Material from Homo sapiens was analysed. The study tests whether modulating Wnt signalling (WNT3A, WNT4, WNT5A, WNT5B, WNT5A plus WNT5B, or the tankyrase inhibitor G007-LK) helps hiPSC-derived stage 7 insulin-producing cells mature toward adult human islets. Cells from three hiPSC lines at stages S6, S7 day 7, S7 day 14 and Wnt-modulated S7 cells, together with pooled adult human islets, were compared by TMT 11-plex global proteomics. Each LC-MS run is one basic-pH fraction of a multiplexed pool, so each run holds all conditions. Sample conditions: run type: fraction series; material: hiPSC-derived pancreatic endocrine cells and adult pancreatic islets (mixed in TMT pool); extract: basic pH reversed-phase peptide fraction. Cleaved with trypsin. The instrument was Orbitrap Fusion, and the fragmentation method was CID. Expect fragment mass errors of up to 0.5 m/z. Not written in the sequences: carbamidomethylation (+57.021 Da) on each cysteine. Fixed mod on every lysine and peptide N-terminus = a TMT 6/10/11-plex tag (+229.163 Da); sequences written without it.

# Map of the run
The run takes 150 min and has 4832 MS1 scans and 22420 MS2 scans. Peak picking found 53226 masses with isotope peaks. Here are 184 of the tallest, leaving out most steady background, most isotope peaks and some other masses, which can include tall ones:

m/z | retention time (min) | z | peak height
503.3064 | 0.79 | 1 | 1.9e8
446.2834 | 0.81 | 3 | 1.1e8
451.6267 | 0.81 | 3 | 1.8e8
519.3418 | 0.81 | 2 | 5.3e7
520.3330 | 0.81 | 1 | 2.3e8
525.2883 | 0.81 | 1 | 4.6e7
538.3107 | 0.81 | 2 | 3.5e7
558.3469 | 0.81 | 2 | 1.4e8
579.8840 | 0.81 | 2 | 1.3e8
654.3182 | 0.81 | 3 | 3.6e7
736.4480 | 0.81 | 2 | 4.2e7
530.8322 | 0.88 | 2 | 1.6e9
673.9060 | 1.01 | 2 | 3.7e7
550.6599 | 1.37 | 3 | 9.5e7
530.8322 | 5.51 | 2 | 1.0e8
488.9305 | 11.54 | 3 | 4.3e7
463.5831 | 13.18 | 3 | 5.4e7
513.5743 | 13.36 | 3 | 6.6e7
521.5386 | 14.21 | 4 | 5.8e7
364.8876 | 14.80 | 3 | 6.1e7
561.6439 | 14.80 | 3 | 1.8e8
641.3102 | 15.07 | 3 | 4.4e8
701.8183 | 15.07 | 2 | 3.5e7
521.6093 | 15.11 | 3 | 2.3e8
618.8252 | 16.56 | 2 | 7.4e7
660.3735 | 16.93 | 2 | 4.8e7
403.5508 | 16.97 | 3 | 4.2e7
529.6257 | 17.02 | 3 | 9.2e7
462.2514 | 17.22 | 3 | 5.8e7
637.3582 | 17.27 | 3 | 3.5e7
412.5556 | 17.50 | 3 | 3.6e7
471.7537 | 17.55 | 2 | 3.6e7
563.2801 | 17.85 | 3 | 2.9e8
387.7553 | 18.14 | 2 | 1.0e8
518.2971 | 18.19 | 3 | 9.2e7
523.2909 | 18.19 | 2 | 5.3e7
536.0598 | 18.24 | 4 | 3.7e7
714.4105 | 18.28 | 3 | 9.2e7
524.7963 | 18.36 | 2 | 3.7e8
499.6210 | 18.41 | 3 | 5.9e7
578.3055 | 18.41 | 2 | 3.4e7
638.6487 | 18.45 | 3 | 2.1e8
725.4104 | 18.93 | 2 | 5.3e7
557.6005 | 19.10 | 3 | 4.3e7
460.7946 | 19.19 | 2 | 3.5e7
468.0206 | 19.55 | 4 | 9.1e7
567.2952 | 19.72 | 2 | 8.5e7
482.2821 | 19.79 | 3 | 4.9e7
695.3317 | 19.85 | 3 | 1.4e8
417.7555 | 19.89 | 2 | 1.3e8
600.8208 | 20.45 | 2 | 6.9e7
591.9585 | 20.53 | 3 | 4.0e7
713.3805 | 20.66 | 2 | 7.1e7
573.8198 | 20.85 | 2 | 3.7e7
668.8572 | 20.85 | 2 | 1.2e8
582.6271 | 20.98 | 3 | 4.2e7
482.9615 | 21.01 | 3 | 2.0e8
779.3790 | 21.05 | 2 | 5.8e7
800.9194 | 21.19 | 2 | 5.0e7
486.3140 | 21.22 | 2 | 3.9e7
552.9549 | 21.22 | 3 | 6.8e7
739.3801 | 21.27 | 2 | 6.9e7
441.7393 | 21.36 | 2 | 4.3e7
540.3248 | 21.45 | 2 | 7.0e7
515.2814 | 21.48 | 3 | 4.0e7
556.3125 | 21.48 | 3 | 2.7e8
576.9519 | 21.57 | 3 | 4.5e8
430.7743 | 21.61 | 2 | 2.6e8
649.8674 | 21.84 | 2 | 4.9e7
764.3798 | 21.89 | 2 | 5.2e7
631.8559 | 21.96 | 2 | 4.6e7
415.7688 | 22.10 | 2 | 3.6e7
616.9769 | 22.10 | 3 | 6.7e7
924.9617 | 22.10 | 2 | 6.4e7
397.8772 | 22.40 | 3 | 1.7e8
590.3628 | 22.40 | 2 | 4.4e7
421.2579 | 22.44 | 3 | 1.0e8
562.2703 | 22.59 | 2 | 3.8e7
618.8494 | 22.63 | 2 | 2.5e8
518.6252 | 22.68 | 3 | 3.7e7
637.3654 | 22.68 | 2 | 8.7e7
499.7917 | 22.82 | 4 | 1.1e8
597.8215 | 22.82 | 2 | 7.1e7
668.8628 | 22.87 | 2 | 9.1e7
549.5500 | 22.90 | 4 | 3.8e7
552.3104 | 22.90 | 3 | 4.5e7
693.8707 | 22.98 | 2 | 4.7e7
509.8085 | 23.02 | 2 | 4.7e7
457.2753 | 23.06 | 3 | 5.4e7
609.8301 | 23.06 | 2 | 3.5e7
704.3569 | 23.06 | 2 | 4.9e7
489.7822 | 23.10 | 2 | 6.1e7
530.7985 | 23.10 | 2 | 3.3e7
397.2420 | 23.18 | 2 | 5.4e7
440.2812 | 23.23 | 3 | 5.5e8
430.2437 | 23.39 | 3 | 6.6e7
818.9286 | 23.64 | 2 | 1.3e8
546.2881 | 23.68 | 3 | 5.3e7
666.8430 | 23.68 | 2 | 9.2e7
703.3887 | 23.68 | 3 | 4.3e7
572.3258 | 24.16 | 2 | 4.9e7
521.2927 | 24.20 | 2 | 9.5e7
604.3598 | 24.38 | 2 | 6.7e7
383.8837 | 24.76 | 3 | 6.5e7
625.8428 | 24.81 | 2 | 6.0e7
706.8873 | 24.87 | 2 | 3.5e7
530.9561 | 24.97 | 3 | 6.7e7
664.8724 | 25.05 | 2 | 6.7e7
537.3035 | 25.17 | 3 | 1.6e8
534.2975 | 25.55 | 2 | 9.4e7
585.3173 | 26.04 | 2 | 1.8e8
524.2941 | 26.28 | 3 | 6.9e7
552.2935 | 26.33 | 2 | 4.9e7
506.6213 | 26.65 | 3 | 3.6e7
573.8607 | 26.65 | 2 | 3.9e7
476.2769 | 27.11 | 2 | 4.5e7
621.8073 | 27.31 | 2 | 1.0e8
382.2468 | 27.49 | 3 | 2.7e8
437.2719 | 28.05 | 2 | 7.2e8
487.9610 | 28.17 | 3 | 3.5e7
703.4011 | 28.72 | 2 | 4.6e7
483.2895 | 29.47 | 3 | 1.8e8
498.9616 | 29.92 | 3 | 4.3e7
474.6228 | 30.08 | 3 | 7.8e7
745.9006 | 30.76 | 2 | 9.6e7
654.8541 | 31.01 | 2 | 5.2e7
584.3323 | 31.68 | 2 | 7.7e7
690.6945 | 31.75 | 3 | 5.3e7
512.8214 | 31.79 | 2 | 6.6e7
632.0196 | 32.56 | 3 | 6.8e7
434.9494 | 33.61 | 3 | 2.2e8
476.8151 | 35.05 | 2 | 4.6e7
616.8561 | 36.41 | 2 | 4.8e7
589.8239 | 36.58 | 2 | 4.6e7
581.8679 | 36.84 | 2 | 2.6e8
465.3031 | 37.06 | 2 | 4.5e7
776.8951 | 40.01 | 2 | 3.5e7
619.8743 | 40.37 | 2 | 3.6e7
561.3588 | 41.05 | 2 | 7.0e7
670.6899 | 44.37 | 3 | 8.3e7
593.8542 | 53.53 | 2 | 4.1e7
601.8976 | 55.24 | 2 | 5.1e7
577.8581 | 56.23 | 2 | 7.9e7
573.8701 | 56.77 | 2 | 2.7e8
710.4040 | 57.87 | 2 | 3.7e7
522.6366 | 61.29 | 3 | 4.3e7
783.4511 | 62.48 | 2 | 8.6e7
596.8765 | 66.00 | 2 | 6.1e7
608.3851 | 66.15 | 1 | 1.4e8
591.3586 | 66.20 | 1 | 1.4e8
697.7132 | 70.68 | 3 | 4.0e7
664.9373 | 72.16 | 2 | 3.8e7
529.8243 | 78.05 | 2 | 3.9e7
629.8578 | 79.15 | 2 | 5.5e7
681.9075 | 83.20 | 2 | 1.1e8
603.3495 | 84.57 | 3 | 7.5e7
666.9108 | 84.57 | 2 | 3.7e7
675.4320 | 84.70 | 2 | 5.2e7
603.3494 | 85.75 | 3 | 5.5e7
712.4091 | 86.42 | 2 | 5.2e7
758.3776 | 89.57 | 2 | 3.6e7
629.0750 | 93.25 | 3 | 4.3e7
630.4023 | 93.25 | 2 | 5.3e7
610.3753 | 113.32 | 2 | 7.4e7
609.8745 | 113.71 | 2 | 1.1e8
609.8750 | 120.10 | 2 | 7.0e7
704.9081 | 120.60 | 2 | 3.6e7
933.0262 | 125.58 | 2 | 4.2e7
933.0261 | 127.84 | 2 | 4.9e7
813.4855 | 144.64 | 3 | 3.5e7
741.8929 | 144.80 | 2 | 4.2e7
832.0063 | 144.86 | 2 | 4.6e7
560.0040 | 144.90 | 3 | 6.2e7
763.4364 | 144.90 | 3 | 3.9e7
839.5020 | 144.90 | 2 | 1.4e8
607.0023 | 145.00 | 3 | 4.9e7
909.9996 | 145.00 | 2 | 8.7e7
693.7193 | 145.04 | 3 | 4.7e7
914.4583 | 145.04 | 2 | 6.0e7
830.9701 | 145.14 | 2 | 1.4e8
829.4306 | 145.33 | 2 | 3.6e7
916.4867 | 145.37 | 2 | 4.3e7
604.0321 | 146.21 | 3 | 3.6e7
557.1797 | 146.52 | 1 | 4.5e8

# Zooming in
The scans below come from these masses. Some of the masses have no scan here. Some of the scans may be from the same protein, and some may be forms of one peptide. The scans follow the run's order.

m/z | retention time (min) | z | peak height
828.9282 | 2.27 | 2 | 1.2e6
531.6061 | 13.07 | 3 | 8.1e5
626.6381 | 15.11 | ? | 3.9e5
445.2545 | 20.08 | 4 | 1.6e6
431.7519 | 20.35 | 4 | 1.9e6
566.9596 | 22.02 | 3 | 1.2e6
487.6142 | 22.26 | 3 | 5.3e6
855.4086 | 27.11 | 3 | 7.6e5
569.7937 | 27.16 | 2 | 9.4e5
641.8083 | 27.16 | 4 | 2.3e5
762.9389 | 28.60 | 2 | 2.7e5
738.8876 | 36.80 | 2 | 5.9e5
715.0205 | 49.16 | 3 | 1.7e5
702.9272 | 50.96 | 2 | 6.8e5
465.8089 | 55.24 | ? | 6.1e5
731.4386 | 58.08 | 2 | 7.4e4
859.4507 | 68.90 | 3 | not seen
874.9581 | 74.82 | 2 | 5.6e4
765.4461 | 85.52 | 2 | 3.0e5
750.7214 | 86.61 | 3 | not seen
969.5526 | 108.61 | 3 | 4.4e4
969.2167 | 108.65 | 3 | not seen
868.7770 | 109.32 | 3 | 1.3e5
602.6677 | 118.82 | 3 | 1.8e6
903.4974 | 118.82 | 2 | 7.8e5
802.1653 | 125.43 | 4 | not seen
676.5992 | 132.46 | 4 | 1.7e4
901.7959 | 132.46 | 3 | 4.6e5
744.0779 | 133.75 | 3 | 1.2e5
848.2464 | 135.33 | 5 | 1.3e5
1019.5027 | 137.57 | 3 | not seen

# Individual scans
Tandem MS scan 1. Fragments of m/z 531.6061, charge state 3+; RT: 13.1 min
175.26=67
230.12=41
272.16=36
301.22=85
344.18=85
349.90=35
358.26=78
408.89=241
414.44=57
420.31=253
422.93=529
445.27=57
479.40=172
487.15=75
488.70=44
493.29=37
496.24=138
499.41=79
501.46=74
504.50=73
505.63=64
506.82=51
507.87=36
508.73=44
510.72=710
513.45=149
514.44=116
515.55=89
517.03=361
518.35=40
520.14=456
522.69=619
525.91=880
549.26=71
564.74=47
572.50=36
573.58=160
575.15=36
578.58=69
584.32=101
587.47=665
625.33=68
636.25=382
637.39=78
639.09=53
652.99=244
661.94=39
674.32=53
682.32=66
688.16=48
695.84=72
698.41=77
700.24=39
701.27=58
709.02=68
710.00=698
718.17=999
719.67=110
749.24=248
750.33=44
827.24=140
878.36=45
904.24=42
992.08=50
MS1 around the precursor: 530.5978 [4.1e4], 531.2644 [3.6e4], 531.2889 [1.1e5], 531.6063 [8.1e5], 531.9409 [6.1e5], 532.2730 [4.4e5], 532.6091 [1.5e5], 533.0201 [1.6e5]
Proposed peptides:
  NTRNEISEMNR, 0.99
From: Keratin, type II cytoskeletal 7 (KRT7, P08729) (or a close relative)
Ions assigned: {"p-H2O 3+": 525.91, "b10 2+": 710.00, "b8 2+": 587.47, "b7 2+": 522.69, "b5 2+": 422.93, "y5": 636.25, "y3": 420.31, "y6": 749.24, "b9 2+": 652.99, "b6 2+": 479.40, "b3-NH3": 584.32, "b1": 344.18, "b3 2+": 301.22, "y5 iso1": 637.39, "b4-NH3": 698.41, "y4": 549.26, "y10 2+": 625.33, "y1": 175.26, "b2": 445.27, "y7": 878.36, "y6 iso1": 750.33, "y2-NH3": 272.16}

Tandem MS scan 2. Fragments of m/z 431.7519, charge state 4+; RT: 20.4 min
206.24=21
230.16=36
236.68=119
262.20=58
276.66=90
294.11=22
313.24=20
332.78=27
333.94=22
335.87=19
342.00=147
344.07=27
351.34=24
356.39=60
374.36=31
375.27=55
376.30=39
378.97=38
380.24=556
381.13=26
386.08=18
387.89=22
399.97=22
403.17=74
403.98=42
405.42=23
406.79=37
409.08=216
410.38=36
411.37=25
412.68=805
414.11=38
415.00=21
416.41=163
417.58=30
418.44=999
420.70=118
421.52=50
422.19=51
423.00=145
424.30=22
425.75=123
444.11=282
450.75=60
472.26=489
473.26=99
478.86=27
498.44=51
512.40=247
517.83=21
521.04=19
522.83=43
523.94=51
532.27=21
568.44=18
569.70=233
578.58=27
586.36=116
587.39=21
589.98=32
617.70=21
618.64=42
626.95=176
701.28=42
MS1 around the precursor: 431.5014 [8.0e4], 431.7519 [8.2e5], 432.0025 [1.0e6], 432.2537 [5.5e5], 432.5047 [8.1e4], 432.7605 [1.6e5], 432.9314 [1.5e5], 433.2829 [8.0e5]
Proposed peptides:
  KGIEHDNPISR, 0.99
From: Transformation/transcription domain-associated protein (TRRAP, Q9Y4A5)
Ions assigned: {"b7 3+": 418.44, "y10 3+ or b6 3+": 380.24, "y4": 472.26, "b4 2+": 444.11, "b5 2+": 512.40, "y10 2+ or b6 2+": 569.70, "b7 2+": 626.95, "y4 2+": 236.68, "y5": 586.36, "y4 iso1": 473.26, "y2": 262.20, "y3": 375.27, "y6": 701.28}

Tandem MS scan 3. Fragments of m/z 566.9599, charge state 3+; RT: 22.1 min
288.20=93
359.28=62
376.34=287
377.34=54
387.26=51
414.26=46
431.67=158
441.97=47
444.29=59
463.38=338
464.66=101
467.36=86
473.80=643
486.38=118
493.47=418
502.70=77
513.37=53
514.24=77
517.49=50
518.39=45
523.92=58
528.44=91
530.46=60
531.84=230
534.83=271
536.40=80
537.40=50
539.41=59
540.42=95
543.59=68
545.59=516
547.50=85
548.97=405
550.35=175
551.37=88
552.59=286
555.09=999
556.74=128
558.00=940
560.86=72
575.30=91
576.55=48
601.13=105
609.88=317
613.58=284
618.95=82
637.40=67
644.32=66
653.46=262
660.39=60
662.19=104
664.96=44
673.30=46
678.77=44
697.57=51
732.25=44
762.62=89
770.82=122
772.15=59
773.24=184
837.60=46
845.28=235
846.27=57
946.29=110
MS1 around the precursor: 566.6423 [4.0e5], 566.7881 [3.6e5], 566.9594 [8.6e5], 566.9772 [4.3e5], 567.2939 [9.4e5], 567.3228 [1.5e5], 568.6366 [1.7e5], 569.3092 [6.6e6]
Proposed peptides:
  TAEEICESSSK, 0.90
From: GTP-binding protein 2 (GTPBP2, Q9BX10)
Ions assigned: {"y2": 463.38, "b9-H2O 2+": 609.88, "y1": 376.34, "b10-H2O 2+": 653.46, "b7 2+": 531.84, "y3": 550.35, "b10 2+": 662.19, "b8 2+": 575.30, "b6 2+": 467.36, "b9 2+": 618.95, "y4": 637.40, "y1-NH3": 359.28, "b4": 660.39, "y1 iso1": 377.34, "b3-H2O": 513.37, "b5 2+": 387.26}

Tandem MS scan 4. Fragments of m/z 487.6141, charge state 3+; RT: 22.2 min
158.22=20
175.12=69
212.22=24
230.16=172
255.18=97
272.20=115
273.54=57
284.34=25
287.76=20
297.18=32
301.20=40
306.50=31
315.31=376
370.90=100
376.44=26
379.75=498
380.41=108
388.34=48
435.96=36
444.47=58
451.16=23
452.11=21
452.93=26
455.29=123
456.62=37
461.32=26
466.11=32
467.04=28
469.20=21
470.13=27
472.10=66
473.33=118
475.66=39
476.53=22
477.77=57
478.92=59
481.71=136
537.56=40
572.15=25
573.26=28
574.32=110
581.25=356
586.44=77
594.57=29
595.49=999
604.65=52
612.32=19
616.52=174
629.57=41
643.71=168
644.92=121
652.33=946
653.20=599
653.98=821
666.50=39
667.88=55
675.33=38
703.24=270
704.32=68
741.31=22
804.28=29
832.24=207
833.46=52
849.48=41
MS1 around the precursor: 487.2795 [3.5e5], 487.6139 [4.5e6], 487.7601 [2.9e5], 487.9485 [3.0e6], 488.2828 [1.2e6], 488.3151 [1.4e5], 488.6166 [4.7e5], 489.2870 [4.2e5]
Proposed peptides:
  ASWEEKPR, 0.99
From: Tyrosine-protein phosphatase non-receptor type 13 (PTPN13, Q12923)
Ions assigned: {"b6 2+": 595.49, "y4 2+": 379.75, "y3 2+": 315.31, "y7 2+": 581.25, "b4": 703.24, "b7 2+": 643.71, "p-H2O 3+": 481.71, "y2": 272.20, "b3": 574.32, "y4-H2O 2+": 370.90, "y2-NH3": 255.18, "y1": 175.12, "b4 iso1": 704.32, "b2": 388.34, "y3": 629.57, "b1": 301.20}

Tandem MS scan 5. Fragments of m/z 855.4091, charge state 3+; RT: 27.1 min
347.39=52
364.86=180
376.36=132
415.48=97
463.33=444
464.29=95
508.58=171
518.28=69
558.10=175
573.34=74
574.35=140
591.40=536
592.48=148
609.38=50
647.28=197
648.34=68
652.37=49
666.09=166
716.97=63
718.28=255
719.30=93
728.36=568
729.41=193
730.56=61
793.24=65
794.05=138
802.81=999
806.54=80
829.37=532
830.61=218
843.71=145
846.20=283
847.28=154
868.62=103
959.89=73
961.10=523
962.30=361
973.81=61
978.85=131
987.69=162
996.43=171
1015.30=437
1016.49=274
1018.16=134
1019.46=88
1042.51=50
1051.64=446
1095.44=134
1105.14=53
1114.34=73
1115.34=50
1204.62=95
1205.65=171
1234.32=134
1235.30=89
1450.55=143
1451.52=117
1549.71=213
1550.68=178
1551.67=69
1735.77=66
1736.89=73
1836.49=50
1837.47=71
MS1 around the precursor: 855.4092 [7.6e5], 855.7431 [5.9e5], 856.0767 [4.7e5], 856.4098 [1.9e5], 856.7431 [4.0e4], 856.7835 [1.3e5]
Proposed peptides:
  CQEAQN[Deamidated]GSESEVWTHQSK, 0.90
From: Protein SGT1 homolog (SUGT1, Q9Y2Z0)
Ions assigned: {"y12 2+": 802.81, "y4": 728.36, "y3": 591.40, "y5": 829.37, "b6": 961.10, "b16 2+": 1051.64, "y2": 463.33, "y6": 1015.30, "b6 iso1": 962.30, "b5": 846.20, "y6 iso1": 1016.49, "b4": 718.28, "b12": 1549.71, "b3": 647.28, "y4 iso1": 729.41, "y4 2+": 364.86, "b12 iso1": 1550.68, "y7 2+": 558.10, "y6 2+": 508.58, "y9 2+": 666.09, "b15 2+": 987.69, "b5 iso1": 847.28, "y3 iso1": 592.48, "b11": 1450.55, "y3-NH3": 574.35, "b9": 1234.32, "b7": 1018.16, "b17 2+": 1095.44, "y1": 376.36, "b15-NH3 2+ or b15-H2O 2+": 978.85, "b11 iso1": 1451.52, "b13 2+": 868.62, "y5 2+": 415.48, "y2 iso1": 464.29, "b4 iso1": 719.30, "b9 iso1": 1235.30, "y3-H2O": 573.34, "b13 iso1": 1736.89, "y15 2+": 959.89, "y7": 1114.34, "b14 iso1": 1837.47, "b2": 518.28, "b3 iso1": 648.34, "b13": 1735.77, "y12-H2O 2+": 793.24, "b11-H2O 2+": 716.97, "b14": 1836.49, "b16-H2O 2+": 1042.51, "y7 iso1": 1115.34, "b10-H2O 2+": 652.37}

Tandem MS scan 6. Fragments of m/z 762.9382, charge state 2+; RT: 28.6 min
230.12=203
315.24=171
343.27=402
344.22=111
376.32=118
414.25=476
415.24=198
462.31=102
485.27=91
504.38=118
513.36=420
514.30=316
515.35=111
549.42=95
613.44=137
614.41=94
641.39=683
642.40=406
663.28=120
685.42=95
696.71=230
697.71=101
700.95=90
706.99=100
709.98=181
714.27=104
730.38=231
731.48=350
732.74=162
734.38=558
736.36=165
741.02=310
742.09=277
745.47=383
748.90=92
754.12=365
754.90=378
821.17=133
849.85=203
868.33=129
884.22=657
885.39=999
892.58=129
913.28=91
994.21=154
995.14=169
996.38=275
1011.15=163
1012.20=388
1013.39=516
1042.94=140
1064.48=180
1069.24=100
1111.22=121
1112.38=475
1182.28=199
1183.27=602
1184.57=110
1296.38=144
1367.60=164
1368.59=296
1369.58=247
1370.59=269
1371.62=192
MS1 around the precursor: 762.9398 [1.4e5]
Proposed peptides: not identified

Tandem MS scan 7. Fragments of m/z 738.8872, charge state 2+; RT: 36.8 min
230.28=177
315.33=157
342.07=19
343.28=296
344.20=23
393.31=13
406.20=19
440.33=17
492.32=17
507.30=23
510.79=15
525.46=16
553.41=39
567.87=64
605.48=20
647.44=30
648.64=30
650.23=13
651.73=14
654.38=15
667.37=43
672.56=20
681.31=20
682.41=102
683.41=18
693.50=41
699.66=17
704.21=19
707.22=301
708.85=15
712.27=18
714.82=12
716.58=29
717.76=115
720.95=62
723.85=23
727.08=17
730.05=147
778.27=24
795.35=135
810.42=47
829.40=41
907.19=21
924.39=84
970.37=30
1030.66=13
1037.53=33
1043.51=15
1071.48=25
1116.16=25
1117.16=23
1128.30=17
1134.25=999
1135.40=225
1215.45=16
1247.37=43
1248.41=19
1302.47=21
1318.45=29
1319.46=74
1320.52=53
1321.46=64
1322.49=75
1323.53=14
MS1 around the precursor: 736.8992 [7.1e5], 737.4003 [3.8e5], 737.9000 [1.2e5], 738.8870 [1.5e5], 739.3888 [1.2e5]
Proposed peptides:
  LPLEQCTGSSR, 0.99
From: Cadherin EGF LAG seven-pass G-type receptor 2 (CELSR2, Q9HCU4)
Ions assigned: {"b1": 343.28, "a1": 315.33, "p-H2O 2+": 730.05, "y7": 795.35, "b4": 682.41, "y8": 924.39, "y10 2+": 567.87, "b5": 810.42, "y6": 667.37, "b3": 553.41, "y9": 1037.53, "b7": 1071.48, "y7-NH3": 778.27, "y5": 507.30, "y4": 406.20, "b4 iso1": 683.41}

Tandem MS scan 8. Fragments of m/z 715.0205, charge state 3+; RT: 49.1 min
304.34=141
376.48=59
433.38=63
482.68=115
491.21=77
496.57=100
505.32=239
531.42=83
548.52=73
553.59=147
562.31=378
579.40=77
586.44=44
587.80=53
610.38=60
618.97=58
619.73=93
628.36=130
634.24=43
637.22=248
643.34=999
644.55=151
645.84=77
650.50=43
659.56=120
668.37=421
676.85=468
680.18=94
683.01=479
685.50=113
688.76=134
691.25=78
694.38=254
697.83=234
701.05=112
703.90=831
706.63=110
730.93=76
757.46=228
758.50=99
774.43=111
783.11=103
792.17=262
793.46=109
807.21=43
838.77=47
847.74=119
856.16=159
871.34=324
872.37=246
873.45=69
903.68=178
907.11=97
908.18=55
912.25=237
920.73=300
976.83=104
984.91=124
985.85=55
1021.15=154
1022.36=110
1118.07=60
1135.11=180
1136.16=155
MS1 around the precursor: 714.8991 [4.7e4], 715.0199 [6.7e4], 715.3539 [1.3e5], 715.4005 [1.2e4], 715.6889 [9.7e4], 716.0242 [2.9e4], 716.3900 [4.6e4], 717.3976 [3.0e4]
Proposed peptides:
  LSTLLNHNNDTEEEER, 0.99
From: Nipped-B-like protein (NIPBL, Q6KC79)
Ions assigned: {"b10 2+": 676.85, "y4 or b8 2+": 562.31, "b6": 871.34, "b14 2+": 920.73, "y6": 792.17, "y10 2+": 637.22, "b5": 757.46, "b13 2+": 856.16, "y8": 1021.15, "b15 2+": 984.91, "b5 iso1": 758.50, "y7": 907.11, "b3": 531.42, "y5": 691.25, "b9 2+": 618.97, "y7 iso1": 908.18}

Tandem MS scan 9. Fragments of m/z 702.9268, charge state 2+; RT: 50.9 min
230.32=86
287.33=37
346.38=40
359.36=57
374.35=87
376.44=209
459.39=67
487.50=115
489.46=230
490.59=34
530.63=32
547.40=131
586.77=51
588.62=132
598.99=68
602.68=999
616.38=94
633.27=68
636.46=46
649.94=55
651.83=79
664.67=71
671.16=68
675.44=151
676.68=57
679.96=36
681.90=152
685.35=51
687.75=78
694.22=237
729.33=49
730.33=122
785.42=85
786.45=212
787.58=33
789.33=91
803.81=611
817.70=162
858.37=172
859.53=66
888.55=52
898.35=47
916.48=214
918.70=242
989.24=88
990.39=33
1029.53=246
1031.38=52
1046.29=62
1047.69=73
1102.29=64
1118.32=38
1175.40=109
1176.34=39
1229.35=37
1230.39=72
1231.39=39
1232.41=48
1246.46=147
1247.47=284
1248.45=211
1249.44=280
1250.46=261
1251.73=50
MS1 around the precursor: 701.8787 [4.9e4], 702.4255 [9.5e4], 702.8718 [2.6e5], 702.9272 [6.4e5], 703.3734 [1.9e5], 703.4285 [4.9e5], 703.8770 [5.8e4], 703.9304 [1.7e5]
Proposed peptides:
  GSIDQSVLK, 0.99
From: Nipped-B-like protein (NIPBL, Q6KC79)
Ions assigned: {"b4": 602.68, "y5": 803.81, "b8": 1029.53, "y6": 918.70, "p-H2O 2+": 694.22, "y2": 489.46, "b7": 916.48, "y1": 376.44, "b6": 817.70, "y4": 675.44, "y3": 588.62, "b5": 730.33, "b3": 487.50, "b2": 374.35, "a3": 459.39, "y1-NH3": 359.36, "a7": 888.55, "a2": 346.38, "b1": 287.33, "y2 iso1": 490.59}

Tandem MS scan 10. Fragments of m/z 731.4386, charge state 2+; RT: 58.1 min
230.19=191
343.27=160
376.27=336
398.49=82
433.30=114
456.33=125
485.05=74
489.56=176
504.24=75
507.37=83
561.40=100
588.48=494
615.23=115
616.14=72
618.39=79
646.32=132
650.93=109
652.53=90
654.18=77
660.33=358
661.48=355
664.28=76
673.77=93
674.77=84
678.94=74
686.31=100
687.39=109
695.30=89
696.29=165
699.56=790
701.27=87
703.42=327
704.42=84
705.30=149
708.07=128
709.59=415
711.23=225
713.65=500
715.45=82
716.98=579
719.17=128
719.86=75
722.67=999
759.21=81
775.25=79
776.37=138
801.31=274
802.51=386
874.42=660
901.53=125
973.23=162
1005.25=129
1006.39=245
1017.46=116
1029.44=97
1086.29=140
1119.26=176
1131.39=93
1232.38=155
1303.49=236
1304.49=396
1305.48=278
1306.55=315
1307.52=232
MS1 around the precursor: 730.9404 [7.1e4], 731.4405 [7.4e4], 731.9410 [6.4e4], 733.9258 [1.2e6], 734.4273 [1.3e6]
Proposed peptides:
  TNSNLDVLK, 0.99
From: Spindle and centriole-associated protein 1 (SPICE1, Q8N0Z3)
Ions assigned: {"p-H2O 2+": 722.67, "b6": 874.42, "y3": 588.48, "y1": 376.27, "y4": 703.42, "b4": 646.32, "y7": 1017.46, "y4 iso1": 704.42, "a4": 618.39, "a3": 504.24}

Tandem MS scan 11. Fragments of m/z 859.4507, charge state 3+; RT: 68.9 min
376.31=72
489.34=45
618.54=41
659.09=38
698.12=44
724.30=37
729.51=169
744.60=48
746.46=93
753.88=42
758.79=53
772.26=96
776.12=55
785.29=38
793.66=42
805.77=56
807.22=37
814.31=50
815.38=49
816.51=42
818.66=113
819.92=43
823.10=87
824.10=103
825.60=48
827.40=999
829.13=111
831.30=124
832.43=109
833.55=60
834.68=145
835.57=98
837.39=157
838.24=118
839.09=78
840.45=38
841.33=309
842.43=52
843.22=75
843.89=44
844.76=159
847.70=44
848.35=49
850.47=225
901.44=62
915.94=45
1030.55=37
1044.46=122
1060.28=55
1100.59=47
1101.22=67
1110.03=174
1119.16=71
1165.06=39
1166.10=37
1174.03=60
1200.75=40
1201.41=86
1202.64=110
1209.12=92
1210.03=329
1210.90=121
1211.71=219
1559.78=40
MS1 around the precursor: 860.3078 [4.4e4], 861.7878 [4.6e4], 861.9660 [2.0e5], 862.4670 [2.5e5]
Proposed peptides:
  QCEETIEQLRAENQELK, 0.99
From: Zinc finger CCHC domain-containing protein 8 (ZCCHC8, Q6NZY4)
Ions assigned: {"y12-H2O 2+": 841.33, "y16 2+": 1110.03, "y10 2+ or y4-NH3": 729.51, "b15 2+": 1044.46, "y4": 746.46, "y1": 376.31, "b10 2+": 758.79, "y2": 489.34, "b13 2+": 915.94, "y3": 618.54}

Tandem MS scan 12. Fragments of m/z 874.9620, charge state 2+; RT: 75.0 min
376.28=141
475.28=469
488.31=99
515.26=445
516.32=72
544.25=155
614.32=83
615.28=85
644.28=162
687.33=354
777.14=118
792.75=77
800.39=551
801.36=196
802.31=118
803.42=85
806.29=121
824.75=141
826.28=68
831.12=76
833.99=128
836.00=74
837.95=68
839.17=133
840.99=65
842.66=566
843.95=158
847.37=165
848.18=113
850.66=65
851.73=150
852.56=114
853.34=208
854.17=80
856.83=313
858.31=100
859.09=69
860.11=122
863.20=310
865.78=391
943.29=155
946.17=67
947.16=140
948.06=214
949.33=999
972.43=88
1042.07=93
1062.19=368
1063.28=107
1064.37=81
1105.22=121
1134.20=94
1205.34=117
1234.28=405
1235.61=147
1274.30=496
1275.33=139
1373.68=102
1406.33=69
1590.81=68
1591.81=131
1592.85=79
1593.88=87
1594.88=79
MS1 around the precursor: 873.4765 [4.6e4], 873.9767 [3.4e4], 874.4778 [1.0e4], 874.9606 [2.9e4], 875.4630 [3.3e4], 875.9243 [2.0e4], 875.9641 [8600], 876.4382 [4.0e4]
Proposed peptides:
  EETGMGDIPDVK, 0.99
From: Volume-regulated anion channel subunit LRRC8E (LRRC8E, Q6NSJ5)
Ions assigned: {"b7": 949.33, "y5": 800.39, "y2": 475.28, "p-H2O 2+": 865.78, "y4": 687.33, "y5 iso1": 801.36, "y1": 376.28, "a6": 806.29, "b5": 777.14, "b11 or y11-NH3": 1373.68, "b2": 488.31, "y7": 972.43}

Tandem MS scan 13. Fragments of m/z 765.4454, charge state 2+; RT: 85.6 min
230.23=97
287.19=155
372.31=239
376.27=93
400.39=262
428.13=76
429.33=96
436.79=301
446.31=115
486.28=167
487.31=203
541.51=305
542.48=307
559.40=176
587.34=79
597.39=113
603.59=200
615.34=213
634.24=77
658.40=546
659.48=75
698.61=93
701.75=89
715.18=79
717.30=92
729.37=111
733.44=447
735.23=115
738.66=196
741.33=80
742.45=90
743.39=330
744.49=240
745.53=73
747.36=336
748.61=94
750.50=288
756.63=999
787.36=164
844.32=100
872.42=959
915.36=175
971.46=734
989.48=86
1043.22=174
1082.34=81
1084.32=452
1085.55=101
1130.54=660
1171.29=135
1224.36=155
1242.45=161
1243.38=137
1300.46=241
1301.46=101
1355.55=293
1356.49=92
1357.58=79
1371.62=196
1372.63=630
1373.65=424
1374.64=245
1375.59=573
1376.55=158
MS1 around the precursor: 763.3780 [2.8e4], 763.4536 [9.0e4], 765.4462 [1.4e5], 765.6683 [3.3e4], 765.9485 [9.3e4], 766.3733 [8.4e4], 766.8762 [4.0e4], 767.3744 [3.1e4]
Proposed peptides:
  GLSQQEVISALR, 0.99
From: Tyrosine-protein phosphatase non-receptor type 13 (PTPN13, Q12923)
Ions assigned: {"p-H2O 2+": 756.63, "b6": 872.42, "b7": 971.46, "y10": 1130.54, "y6": 658.40, "b5": 743.39, "a2": 372.31, "b4": 615.34, "b3": 487.31, "y5": 559.40, "y8": 915.36, "y7": 787.36, "b1": 287.19, "y4": 446.31, "b4-H2O": 597.39, "a4": 587.34, "y4-H2O": 428.13, "y6 iso1": 659.48}

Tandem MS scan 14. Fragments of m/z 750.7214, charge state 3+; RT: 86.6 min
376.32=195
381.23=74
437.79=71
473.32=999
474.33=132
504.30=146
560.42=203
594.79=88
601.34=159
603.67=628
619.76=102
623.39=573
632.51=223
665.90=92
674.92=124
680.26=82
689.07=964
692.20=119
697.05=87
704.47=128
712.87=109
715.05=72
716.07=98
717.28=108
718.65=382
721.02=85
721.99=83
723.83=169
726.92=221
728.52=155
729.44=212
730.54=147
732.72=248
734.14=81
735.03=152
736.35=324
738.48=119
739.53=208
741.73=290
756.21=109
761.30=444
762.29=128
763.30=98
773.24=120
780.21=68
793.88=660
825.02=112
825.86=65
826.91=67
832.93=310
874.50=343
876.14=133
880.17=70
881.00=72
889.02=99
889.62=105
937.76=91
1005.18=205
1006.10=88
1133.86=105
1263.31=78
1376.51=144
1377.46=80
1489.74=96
Proposed peptides:
  NCVCLEGGSGIICQPK, 0.99
From: Mucin-2 (MUC2, Q02817)
Ions assigned: {"y2": 473.32, "b11 2+": 689.07, "b9 2+": 603.67, "y10 2+": 623.39, "y4": 761.30, "y5": 874.50, "b12-H2O 2+": 736.35, "b10 2+": 632.51, "b8 2+": 560.42, "y1": 376.32, "y3": 601.34, "b2": 504.30, "b11": 1376.51, "y2 iso1": 474.33, "y4 iso1": 762.29, "b14 2+": 889.62, "b12": 1489.74, "y9 2+ or b9-H2O 2+": 594.79, "b11 iso1": 1377.46, "b10": 1263.31, "y4 2+": 381.23, "y5 2+": 437.79}

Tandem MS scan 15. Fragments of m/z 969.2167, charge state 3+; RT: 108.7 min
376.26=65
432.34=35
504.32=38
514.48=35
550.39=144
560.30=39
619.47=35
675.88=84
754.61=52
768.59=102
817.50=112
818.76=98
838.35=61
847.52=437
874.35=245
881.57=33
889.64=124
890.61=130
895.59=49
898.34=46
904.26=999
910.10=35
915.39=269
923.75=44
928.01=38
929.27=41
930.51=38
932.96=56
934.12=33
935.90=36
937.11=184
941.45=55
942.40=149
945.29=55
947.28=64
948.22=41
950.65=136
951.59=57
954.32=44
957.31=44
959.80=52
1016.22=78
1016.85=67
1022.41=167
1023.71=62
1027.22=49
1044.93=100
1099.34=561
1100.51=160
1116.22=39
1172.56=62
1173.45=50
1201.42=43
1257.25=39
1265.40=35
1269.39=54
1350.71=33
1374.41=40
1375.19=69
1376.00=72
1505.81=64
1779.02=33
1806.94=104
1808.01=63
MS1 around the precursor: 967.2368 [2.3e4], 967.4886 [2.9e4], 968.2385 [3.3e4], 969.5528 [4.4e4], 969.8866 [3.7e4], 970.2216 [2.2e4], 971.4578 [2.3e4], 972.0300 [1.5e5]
Proposed peptides:
  YYNKPLLGQTGLPQGPSEQK, 0.99
From: Cadherin EGF LAG seven-pass G-type receptor 2 (CELSR2, Q9HCU4)
Ions assigned: {"b12 2+": 904.26, "y8": 1099.34, "b11 2+": 847.52, "y6": 874.35, "y8 iso1": 1100.51, "y8 2+": 550.39, "y5": 817.50, "b12": 1806.94, "b9 2+": 768.59, "b15 2+": 1044.93, "b10 2+": 818.76, "b7 2+": 675.88, "y1": 376.26, "b12 iso1": 1808.01, "y2": 504.32, "b6 2+": 619.47, "b7": 1350.71}

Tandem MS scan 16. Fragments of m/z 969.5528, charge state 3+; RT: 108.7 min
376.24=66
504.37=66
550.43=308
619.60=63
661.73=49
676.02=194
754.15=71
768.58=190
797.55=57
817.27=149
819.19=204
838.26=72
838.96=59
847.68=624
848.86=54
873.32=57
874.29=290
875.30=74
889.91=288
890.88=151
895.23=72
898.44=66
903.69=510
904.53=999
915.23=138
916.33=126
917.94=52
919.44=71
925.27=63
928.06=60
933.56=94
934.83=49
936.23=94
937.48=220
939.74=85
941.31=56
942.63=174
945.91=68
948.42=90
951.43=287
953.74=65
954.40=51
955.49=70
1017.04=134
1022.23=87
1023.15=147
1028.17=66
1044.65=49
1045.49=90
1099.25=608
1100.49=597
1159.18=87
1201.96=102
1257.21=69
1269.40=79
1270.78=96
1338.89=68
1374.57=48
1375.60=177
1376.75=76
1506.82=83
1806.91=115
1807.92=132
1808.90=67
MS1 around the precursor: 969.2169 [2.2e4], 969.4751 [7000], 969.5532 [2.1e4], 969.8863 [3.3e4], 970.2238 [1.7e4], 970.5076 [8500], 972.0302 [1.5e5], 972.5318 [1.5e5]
Proposed peptides:
  YYNKPLLGQTGLPQGPSEQK selected as M+1, 0.98
From: Cadherin EGF LAG seven-pass G-type receptor 2 (CELSR2, Q9HCU4)
Ions assigned: {"b12 2+": 904.53, "b11 2+": 847.68, "y8": 1099.25, "y8 2+": 550.43, "y6": 874.29, "b10 2+": 819.19, "b7 2+": 676.02, "b9 2+": 768.58, "y5": 817.27, "b14 2+": 1017.04, "b12 iso1": 1807.92, "b12": 1806.91, "b18 2+": 1201.96, "b15 2+": 1045.49, "y16 2+": 939.74, "y10": 1269.40, "y6 iso1": 875.30, "y2": 504.37, "y1": 376.24}

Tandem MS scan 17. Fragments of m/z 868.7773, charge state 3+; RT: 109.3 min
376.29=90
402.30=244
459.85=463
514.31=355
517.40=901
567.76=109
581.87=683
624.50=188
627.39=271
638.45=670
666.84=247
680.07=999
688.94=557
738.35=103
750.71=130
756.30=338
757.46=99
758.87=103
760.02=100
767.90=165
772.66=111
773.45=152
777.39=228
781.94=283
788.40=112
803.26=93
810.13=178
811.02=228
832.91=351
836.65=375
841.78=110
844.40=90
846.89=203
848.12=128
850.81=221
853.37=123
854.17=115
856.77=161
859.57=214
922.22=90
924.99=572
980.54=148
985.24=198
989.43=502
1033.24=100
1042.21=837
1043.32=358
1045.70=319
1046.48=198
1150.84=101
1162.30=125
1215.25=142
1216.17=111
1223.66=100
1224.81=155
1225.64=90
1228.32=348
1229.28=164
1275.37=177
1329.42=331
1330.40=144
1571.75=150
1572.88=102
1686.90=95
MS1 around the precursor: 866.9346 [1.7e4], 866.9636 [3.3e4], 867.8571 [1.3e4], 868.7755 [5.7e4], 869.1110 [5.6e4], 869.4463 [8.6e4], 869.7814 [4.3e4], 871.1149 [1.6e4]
Proposed peptides:
  KTDDDEITWGNDELPIER, 0.99
From: Tyrosine-protein phosphatase non-receptor type 13 (PTPN13, Q12923)
Ions assigned: {"b5 2+": 517.40, "y9": 1042.21, "b6 2+": 581.87, "b7 2+": 638.45, "b12 2+": 924.99, "b8 2+": 688.94, "b13 2+": 989.43, "b4 2+": 459.85, "y9 iso1": 1043.32, "y4": 514.31, "y10": 1228.32, "y6": 756.30, "y11": 1329.42, "b14 2+": 1045.70, "b9 2+": 781.94, "y5": 627.39, "b3 2+": 402.30, "y13-H2O 2+": 777.39, "y8": 985.24, "b10 2+": 810.13, "y10 iso1": 1229.28, "y13": 1571.75, "b13-H2O 2+": 980.54, "y11 iso1": 1330.40, "b6": 1162.30, "y7-H2O": 853.37, "y6-H2O": 738.35, "y13 iso1": 1572.88, "b16 2+": 1150.84, "y6 iso1": 757.46, "b3": 803.26, "y14 2+": 844.40}

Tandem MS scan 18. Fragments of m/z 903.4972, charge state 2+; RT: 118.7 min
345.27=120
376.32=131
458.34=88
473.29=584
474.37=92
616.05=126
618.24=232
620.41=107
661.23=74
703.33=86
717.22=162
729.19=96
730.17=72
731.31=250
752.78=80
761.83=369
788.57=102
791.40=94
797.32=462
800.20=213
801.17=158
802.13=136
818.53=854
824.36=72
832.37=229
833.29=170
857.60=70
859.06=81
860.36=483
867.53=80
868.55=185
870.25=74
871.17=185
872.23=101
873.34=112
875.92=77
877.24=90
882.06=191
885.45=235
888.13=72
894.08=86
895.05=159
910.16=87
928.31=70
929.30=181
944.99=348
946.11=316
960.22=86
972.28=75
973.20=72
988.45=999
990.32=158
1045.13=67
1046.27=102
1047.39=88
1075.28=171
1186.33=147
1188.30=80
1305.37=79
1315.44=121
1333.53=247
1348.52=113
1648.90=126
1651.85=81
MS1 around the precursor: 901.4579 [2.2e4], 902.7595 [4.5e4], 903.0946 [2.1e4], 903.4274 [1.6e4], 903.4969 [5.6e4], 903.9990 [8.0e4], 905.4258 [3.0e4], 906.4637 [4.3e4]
Proposed peptides:
  DICIEQPTFPK, 0.99
From: Nipped-B-like protein (NIPBL, Q6KC79)
Ions assigned: {"b6": 988.45, "y5": 818.53, "y2": 473.29, "b5": 860.36, "b4": 731.31, "b9": 1333.53, "b3": 618.24, "a5": 832.37, "y1": 376.32, "b1": 345.27, "y9": 1348.52, "y3": 620.41, "y2 iso1": 474.37, "b2": 458.34, "a4 or y4-H2O": 703.33}

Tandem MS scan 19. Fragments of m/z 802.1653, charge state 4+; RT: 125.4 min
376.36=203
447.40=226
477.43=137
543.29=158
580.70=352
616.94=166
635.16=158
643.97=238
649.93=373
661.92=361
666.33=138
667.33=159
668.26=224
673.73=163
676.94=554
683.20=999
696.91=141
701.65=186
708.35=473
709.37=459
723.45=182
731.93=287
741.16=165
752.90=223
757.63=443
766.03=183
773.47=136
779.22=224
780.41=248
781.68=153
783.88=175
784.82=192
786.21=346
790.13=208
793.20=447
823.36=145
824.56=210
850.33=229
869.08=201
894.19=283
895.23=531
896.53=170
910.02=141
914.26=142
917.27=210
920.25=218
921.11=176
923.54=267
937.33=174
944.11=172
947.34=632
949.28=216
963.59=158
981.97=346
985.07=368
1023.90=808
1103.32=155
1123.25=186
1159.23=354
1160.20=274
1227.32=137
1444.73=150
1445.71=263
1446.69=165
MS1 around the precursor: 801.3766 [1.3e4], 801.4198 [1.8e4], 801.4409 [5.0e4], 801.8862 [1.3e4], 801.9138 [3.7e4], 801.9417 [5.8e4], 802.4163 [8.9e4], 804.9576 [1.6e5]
Proposed peptides: unidentified

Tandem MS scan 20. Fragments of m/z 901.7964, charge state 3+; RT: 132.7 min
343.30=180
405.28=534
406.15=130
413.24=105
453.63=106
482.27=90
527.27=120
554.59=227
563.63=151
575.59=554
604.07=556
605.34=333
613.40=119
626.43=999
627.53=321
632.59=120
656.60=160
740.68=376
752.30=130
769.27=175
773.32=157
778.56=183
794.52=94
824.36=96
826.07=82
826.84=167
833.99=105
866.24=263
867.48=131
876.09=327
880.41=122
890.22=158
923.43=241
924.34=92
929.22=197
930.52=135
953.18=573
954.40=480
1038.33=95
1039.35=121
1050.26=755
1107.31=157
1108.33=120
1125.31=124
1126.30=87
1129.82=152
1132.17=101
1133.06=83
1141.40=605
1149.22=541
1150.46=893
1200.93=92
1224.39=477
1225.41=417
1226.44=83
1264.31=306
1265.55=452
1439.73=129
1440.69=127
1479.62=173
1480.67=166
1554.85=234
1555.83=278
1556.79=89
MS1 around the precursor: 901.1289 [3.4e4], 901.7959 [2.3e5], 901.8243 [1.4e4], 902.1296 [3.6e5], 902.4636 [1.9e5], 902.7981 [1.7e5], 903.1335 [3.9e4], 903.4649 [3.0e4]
Proposed peptides:
  LPSVPTVDSVSQDPVSNM[Oxidation]SITER, 0.99
From: Lipopolysaccharide-responsive and beige-like anchor protein (LRBA, P50851)
Ions assigned: {"b4": 626.43, "b20 2+": 1150.46, "b18 2+": 1050.26, "y8": 953.18, "y10": 1149.22, "y3": 405.28, "b10": 1224.39, "b22 2+": 1265.55, "b10 iso1": 1225.41, "y13 2+": 740.68, "y5": 605.34, "b15 2+": 876.09, "b4 iso1": 627.53, "y11": 1264.31, "b13 iso1": 1555.83, "y7": 866.24, "b7": 923.43, "b13": 1554.85, "b1": 343.30, "y13": 1479.62, "b14 2+": 826.84, "y13 iso1": 1480.67, "b11 2+": 656.60, "y6": 752.30, "y3 iso1": 406.15, "b12": 1439.73, "b12 iso1": 1440.69, "b9": 1125.31, "y19 2+": 1039.35, "y11 2+": 632.59, "b3": 527.27, "b6": 824.36, "b8": 1038.33, "b7 iso1": 924.34, "b21 2+": 1200.93, "b9 iso1": 1126.30}

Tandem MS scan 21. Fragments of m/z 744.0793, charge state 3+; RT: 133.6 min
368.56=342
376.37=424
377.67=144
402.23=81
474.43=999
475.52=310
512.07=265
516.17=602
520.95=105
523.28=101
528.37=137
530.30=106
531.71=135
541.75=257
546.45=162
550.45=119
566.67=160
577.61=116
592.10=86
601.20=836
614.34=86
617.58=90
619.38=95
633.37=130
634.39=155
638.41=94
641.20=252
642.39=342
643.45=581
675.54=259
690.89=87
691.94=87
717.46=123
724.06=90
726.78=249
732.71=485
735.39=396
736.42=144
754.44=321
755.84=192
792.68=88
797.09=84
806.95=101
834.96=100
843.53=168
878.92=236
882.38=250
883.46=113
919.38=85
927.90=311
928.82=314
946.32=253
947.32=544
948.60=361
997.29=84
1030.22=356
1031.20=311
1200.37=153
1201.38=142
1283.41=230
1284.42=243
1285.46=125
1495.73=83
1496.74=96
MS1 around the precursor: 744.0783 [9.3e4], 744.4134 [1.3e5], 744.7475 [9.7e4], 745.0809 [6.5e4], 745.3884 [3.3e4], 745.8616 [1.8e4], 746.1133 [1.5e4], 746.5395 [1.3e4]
Proposed peptides:
  GLQLLQDGNDPDPYVK, 0.99
From: Phosphatidylinositol 4-phosphate 3-kinase C2 domain-containing subunit beta (PIK3C2B, O00750)
Ions assigned: {"y6 2+": 474.43, "y6": 947.32, "y1": 376.37, "y4": 735.39, "b10 2+": 642.39, "b5": 754.44, "b15 2+": 927.90, "b4": 641.20, "b6": 882.38, "b14 2+": 878.92, "y7 2+": 531.71, "b10-H2O 2+": 633.37, "y4-H2O": 717.46, "b6 iso1": 883.46, "b12 iso1": 1496.74, "y3": 638.41, "y9 2+": 617.58, "b11 2+": 690.89, "b13 2+": 797.09, "b12": 1495.73}

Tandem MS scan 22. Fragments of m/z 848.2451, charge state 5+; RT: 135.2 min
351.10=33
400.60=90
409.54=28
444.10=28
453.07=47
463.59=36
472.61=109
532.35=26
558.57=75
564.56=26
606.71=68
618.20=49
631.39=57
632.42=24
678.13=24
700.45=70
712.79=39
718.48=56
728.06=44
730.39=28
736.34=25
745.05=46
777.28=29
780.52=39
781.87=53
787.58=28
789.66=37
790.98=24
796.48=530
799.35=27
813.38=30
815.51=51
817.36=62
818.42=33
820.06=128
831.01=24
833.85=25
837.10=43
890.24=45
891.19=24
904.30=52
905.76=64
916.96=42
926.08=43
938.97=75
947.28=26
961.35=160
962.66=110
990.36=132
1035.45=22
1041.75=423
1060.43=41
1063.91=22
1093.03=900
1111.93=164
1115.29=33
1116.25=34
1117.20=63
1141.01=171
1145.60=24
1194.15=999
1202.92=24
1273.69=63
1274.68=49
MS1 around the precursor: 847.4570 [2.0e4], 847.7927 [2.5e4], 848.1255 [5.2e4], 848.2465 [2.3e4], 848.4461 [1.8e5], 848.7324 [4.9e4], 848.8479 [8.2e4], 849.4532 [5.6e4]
Proposed peptides:
  SQSVSVSGPGPGPGPGLCPGPNVLLNQQNPPAPQPQ[Deamidated]HLAR, 0.25
  SQSVSVSGPGPGPGPGLCPGPNVLLNQQNPPAPQ[Deamidated]PQHLAR, 0.20
  SQSVSVSGPGPGPGPGLCPGPNVLLN[Deamidated]QQNPPAPQPQHLAR, 0.15
  SQSVSVSGPGPGPGPGLCPGPNVLLNQQN[Deamidated]PPAPQPQHLAR, 0.10
  other, 0.30
These differ only in where the modification sits.
From: Cleavage stimulation factor subunit 2 tau variant (CSTF2T, Q9H0L4), if the peptide is right
Ions assigned, assuming the first: {"y22 2+": 1194.15, "y32 3+": 1093.03, "y22 3+": 796.48, "y30 3+": 1041.75, "y34 3+": 1141.01, "y33 3+": 1111.93, "b8": 961.35, "y28 3+": 990.36, "y20 2+": 1117.20, "b6": 817.36, "b4": 631.39, "b7": 904.30, "b6 iso1": 818.42, "b6-H2O": 799.35, "y8": 947.28, "b3": 532.35, "y21 2+": 1145.60, "b4 iso1": 632.42}

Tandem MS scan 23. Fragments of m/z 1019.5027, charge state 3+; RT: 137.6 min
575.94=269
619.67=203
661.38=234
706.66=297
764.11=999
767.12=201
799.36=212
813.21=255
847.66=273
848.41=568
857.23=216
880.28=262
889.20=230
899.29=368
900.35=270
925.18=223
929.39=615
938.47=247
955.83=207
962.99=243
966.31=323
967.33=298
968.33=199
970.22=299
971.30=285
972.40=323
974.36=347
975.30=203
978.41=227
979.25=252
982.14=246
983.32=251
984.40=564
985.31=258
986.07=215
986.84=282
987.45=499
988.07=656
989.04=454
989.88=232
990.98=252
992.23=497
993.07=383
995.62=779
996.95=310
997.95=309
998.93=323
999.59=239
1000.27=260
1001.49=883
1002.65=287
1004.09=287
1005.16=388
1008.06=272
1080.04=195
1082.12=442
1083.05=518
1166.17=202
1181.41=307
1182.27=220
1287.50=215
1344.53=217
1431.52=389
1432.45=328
Proposed peptides:
  EILSNLHNSSSDVSYVSDINSVYER, 0.99
From: Inhibitor of Bruton tyrosine kinase (IBTK, Q9P2D0)
Ions assigned: {"b12 2+": 764.11, "y8": 995.62, "b16 2+": 988.07, "y9": 1082.12, "y12": 1431.52, "b6": 899.29, "y12 iso1": 1432.45, "y10": 1181.41, "b6 iso1": 900.35, "b8 2+": 575.94, "y7": 880.28, "b13 2+": 813.21, "b15 2+": 938.47, "y8-NH3": 978.41, "y10 iso1": 1182.27, "y11": 1344.53, "y6": 767.12}

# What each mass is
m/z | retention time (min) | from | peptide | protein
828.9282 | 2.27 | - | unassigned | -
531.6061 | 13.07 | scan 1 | NTRNEISEMNR | KRT7 (or a close relative)
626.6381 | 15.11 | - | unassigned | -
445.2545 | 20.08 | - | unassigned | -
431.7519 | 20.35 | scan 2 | KGIEHDNPISR | TRRAP
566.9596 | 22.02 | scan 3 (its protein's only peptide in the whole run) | TAEEICESSSK | GTPBP2 (rests on one peptide)
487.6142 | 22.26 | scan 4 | ASWEEKPR | PTPN13
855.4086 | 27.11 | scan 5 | CQEAQN[Deamidated]GSESEVWTHQSK | SUGT1
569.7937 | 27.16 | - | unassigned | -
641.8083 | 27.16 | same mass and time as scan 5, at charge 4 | CQEAQN[Deamidated]GSESEVWTHQSK | SUGT1
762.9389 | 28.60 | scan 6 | unassigned | -
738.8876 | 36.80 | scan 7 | LPLEQCTGSSR | CELSR2
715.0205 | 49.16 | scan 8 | LSTLLNHNNDTEEEER | NIPBL
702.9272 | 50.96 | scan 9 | GSIDQSVLK | NIPBL
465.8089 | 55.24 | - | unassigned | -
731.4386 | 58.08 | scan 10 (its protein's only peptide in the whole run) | TNSNLDVLK | SPICE1 (rests on one peptide)
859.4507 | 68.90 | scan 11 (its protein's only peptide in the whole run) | QCEETIEQLRAENQELK | ZCCHC8 (rests on one peptide)
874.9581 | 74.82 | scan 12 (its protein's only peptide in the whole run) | EETGMGDIPDVK | LRRC8E (rests on one peptide)
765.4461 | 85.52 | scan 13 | GLSQQEVISALR | PTPN13
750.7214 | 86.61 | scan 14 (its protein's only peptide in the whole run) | NCVCLEGGSGIICQPK | MUC2 (rests on one peptide)
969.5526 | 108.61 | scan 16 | YYNKPLLGQTGLPQGPSEQK selected as M+1 | CELSR2
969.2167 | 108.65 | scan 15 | YYNKPLLGQTGLPQGPSEQK | CELSR2
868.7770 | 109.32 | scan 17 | KTDDDEITWGNDELPIER | PTPN13
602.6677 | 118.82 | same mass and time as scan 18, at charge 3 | DICIEQPTFPK | NIPBL
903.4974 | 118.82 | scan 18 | DICIEQPTFPK | NIPBL
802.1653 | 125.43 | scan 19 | unassigned | -
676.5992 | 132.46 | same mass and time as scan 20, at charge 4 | LPSVPTVDSVSQDPVSNM[Oxidation]SITER | LRBA
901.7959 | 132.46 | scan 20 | LPSVPTVDSVSQDPVSNM[Oxidation]SITER | LRBA
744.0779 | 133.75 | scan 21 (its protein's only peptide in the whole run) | GLQLLQDGNDPDPYVK | PIK3C2B (rests on one peptide)
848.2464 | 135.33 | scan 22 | SQSVSVSGPGPGPGPGLCPGPNVLLNQQNPPAPQPQ[Deamidated]HLAR (only a guess) | CSTF2T, if the peptide is right
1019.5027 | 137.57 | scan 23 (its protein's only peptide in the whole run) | EILSNLHNSSSDVSYVSDINSVYER | IBTK (rests on one peptide)

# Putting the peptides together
- Scans 4, 13 and 17: 3 peptides of Tyrosine-protein phosphatase non-receptor type 13 (PTPN13, Q12923). These scans cover residues 957-964, 1564-1575 and 2143-2160 of its 2485 residues.
- Scans 7, 15 and 16: 2 peptides of Cadherin EGF LAG seven-pass G-type receptor 2 (CELSR2, Q9HCU4). These scans cover residues 1459-1478 and 2856-2866 of its 2923 residues.
- Scans 8, 9 and 18: 3 peptides of Nipped-B-like protein (NIPBL, Q6KC79). These scans cover residues 1041-1049, 1279-1294 and 1874-1884 of its 2804 residues.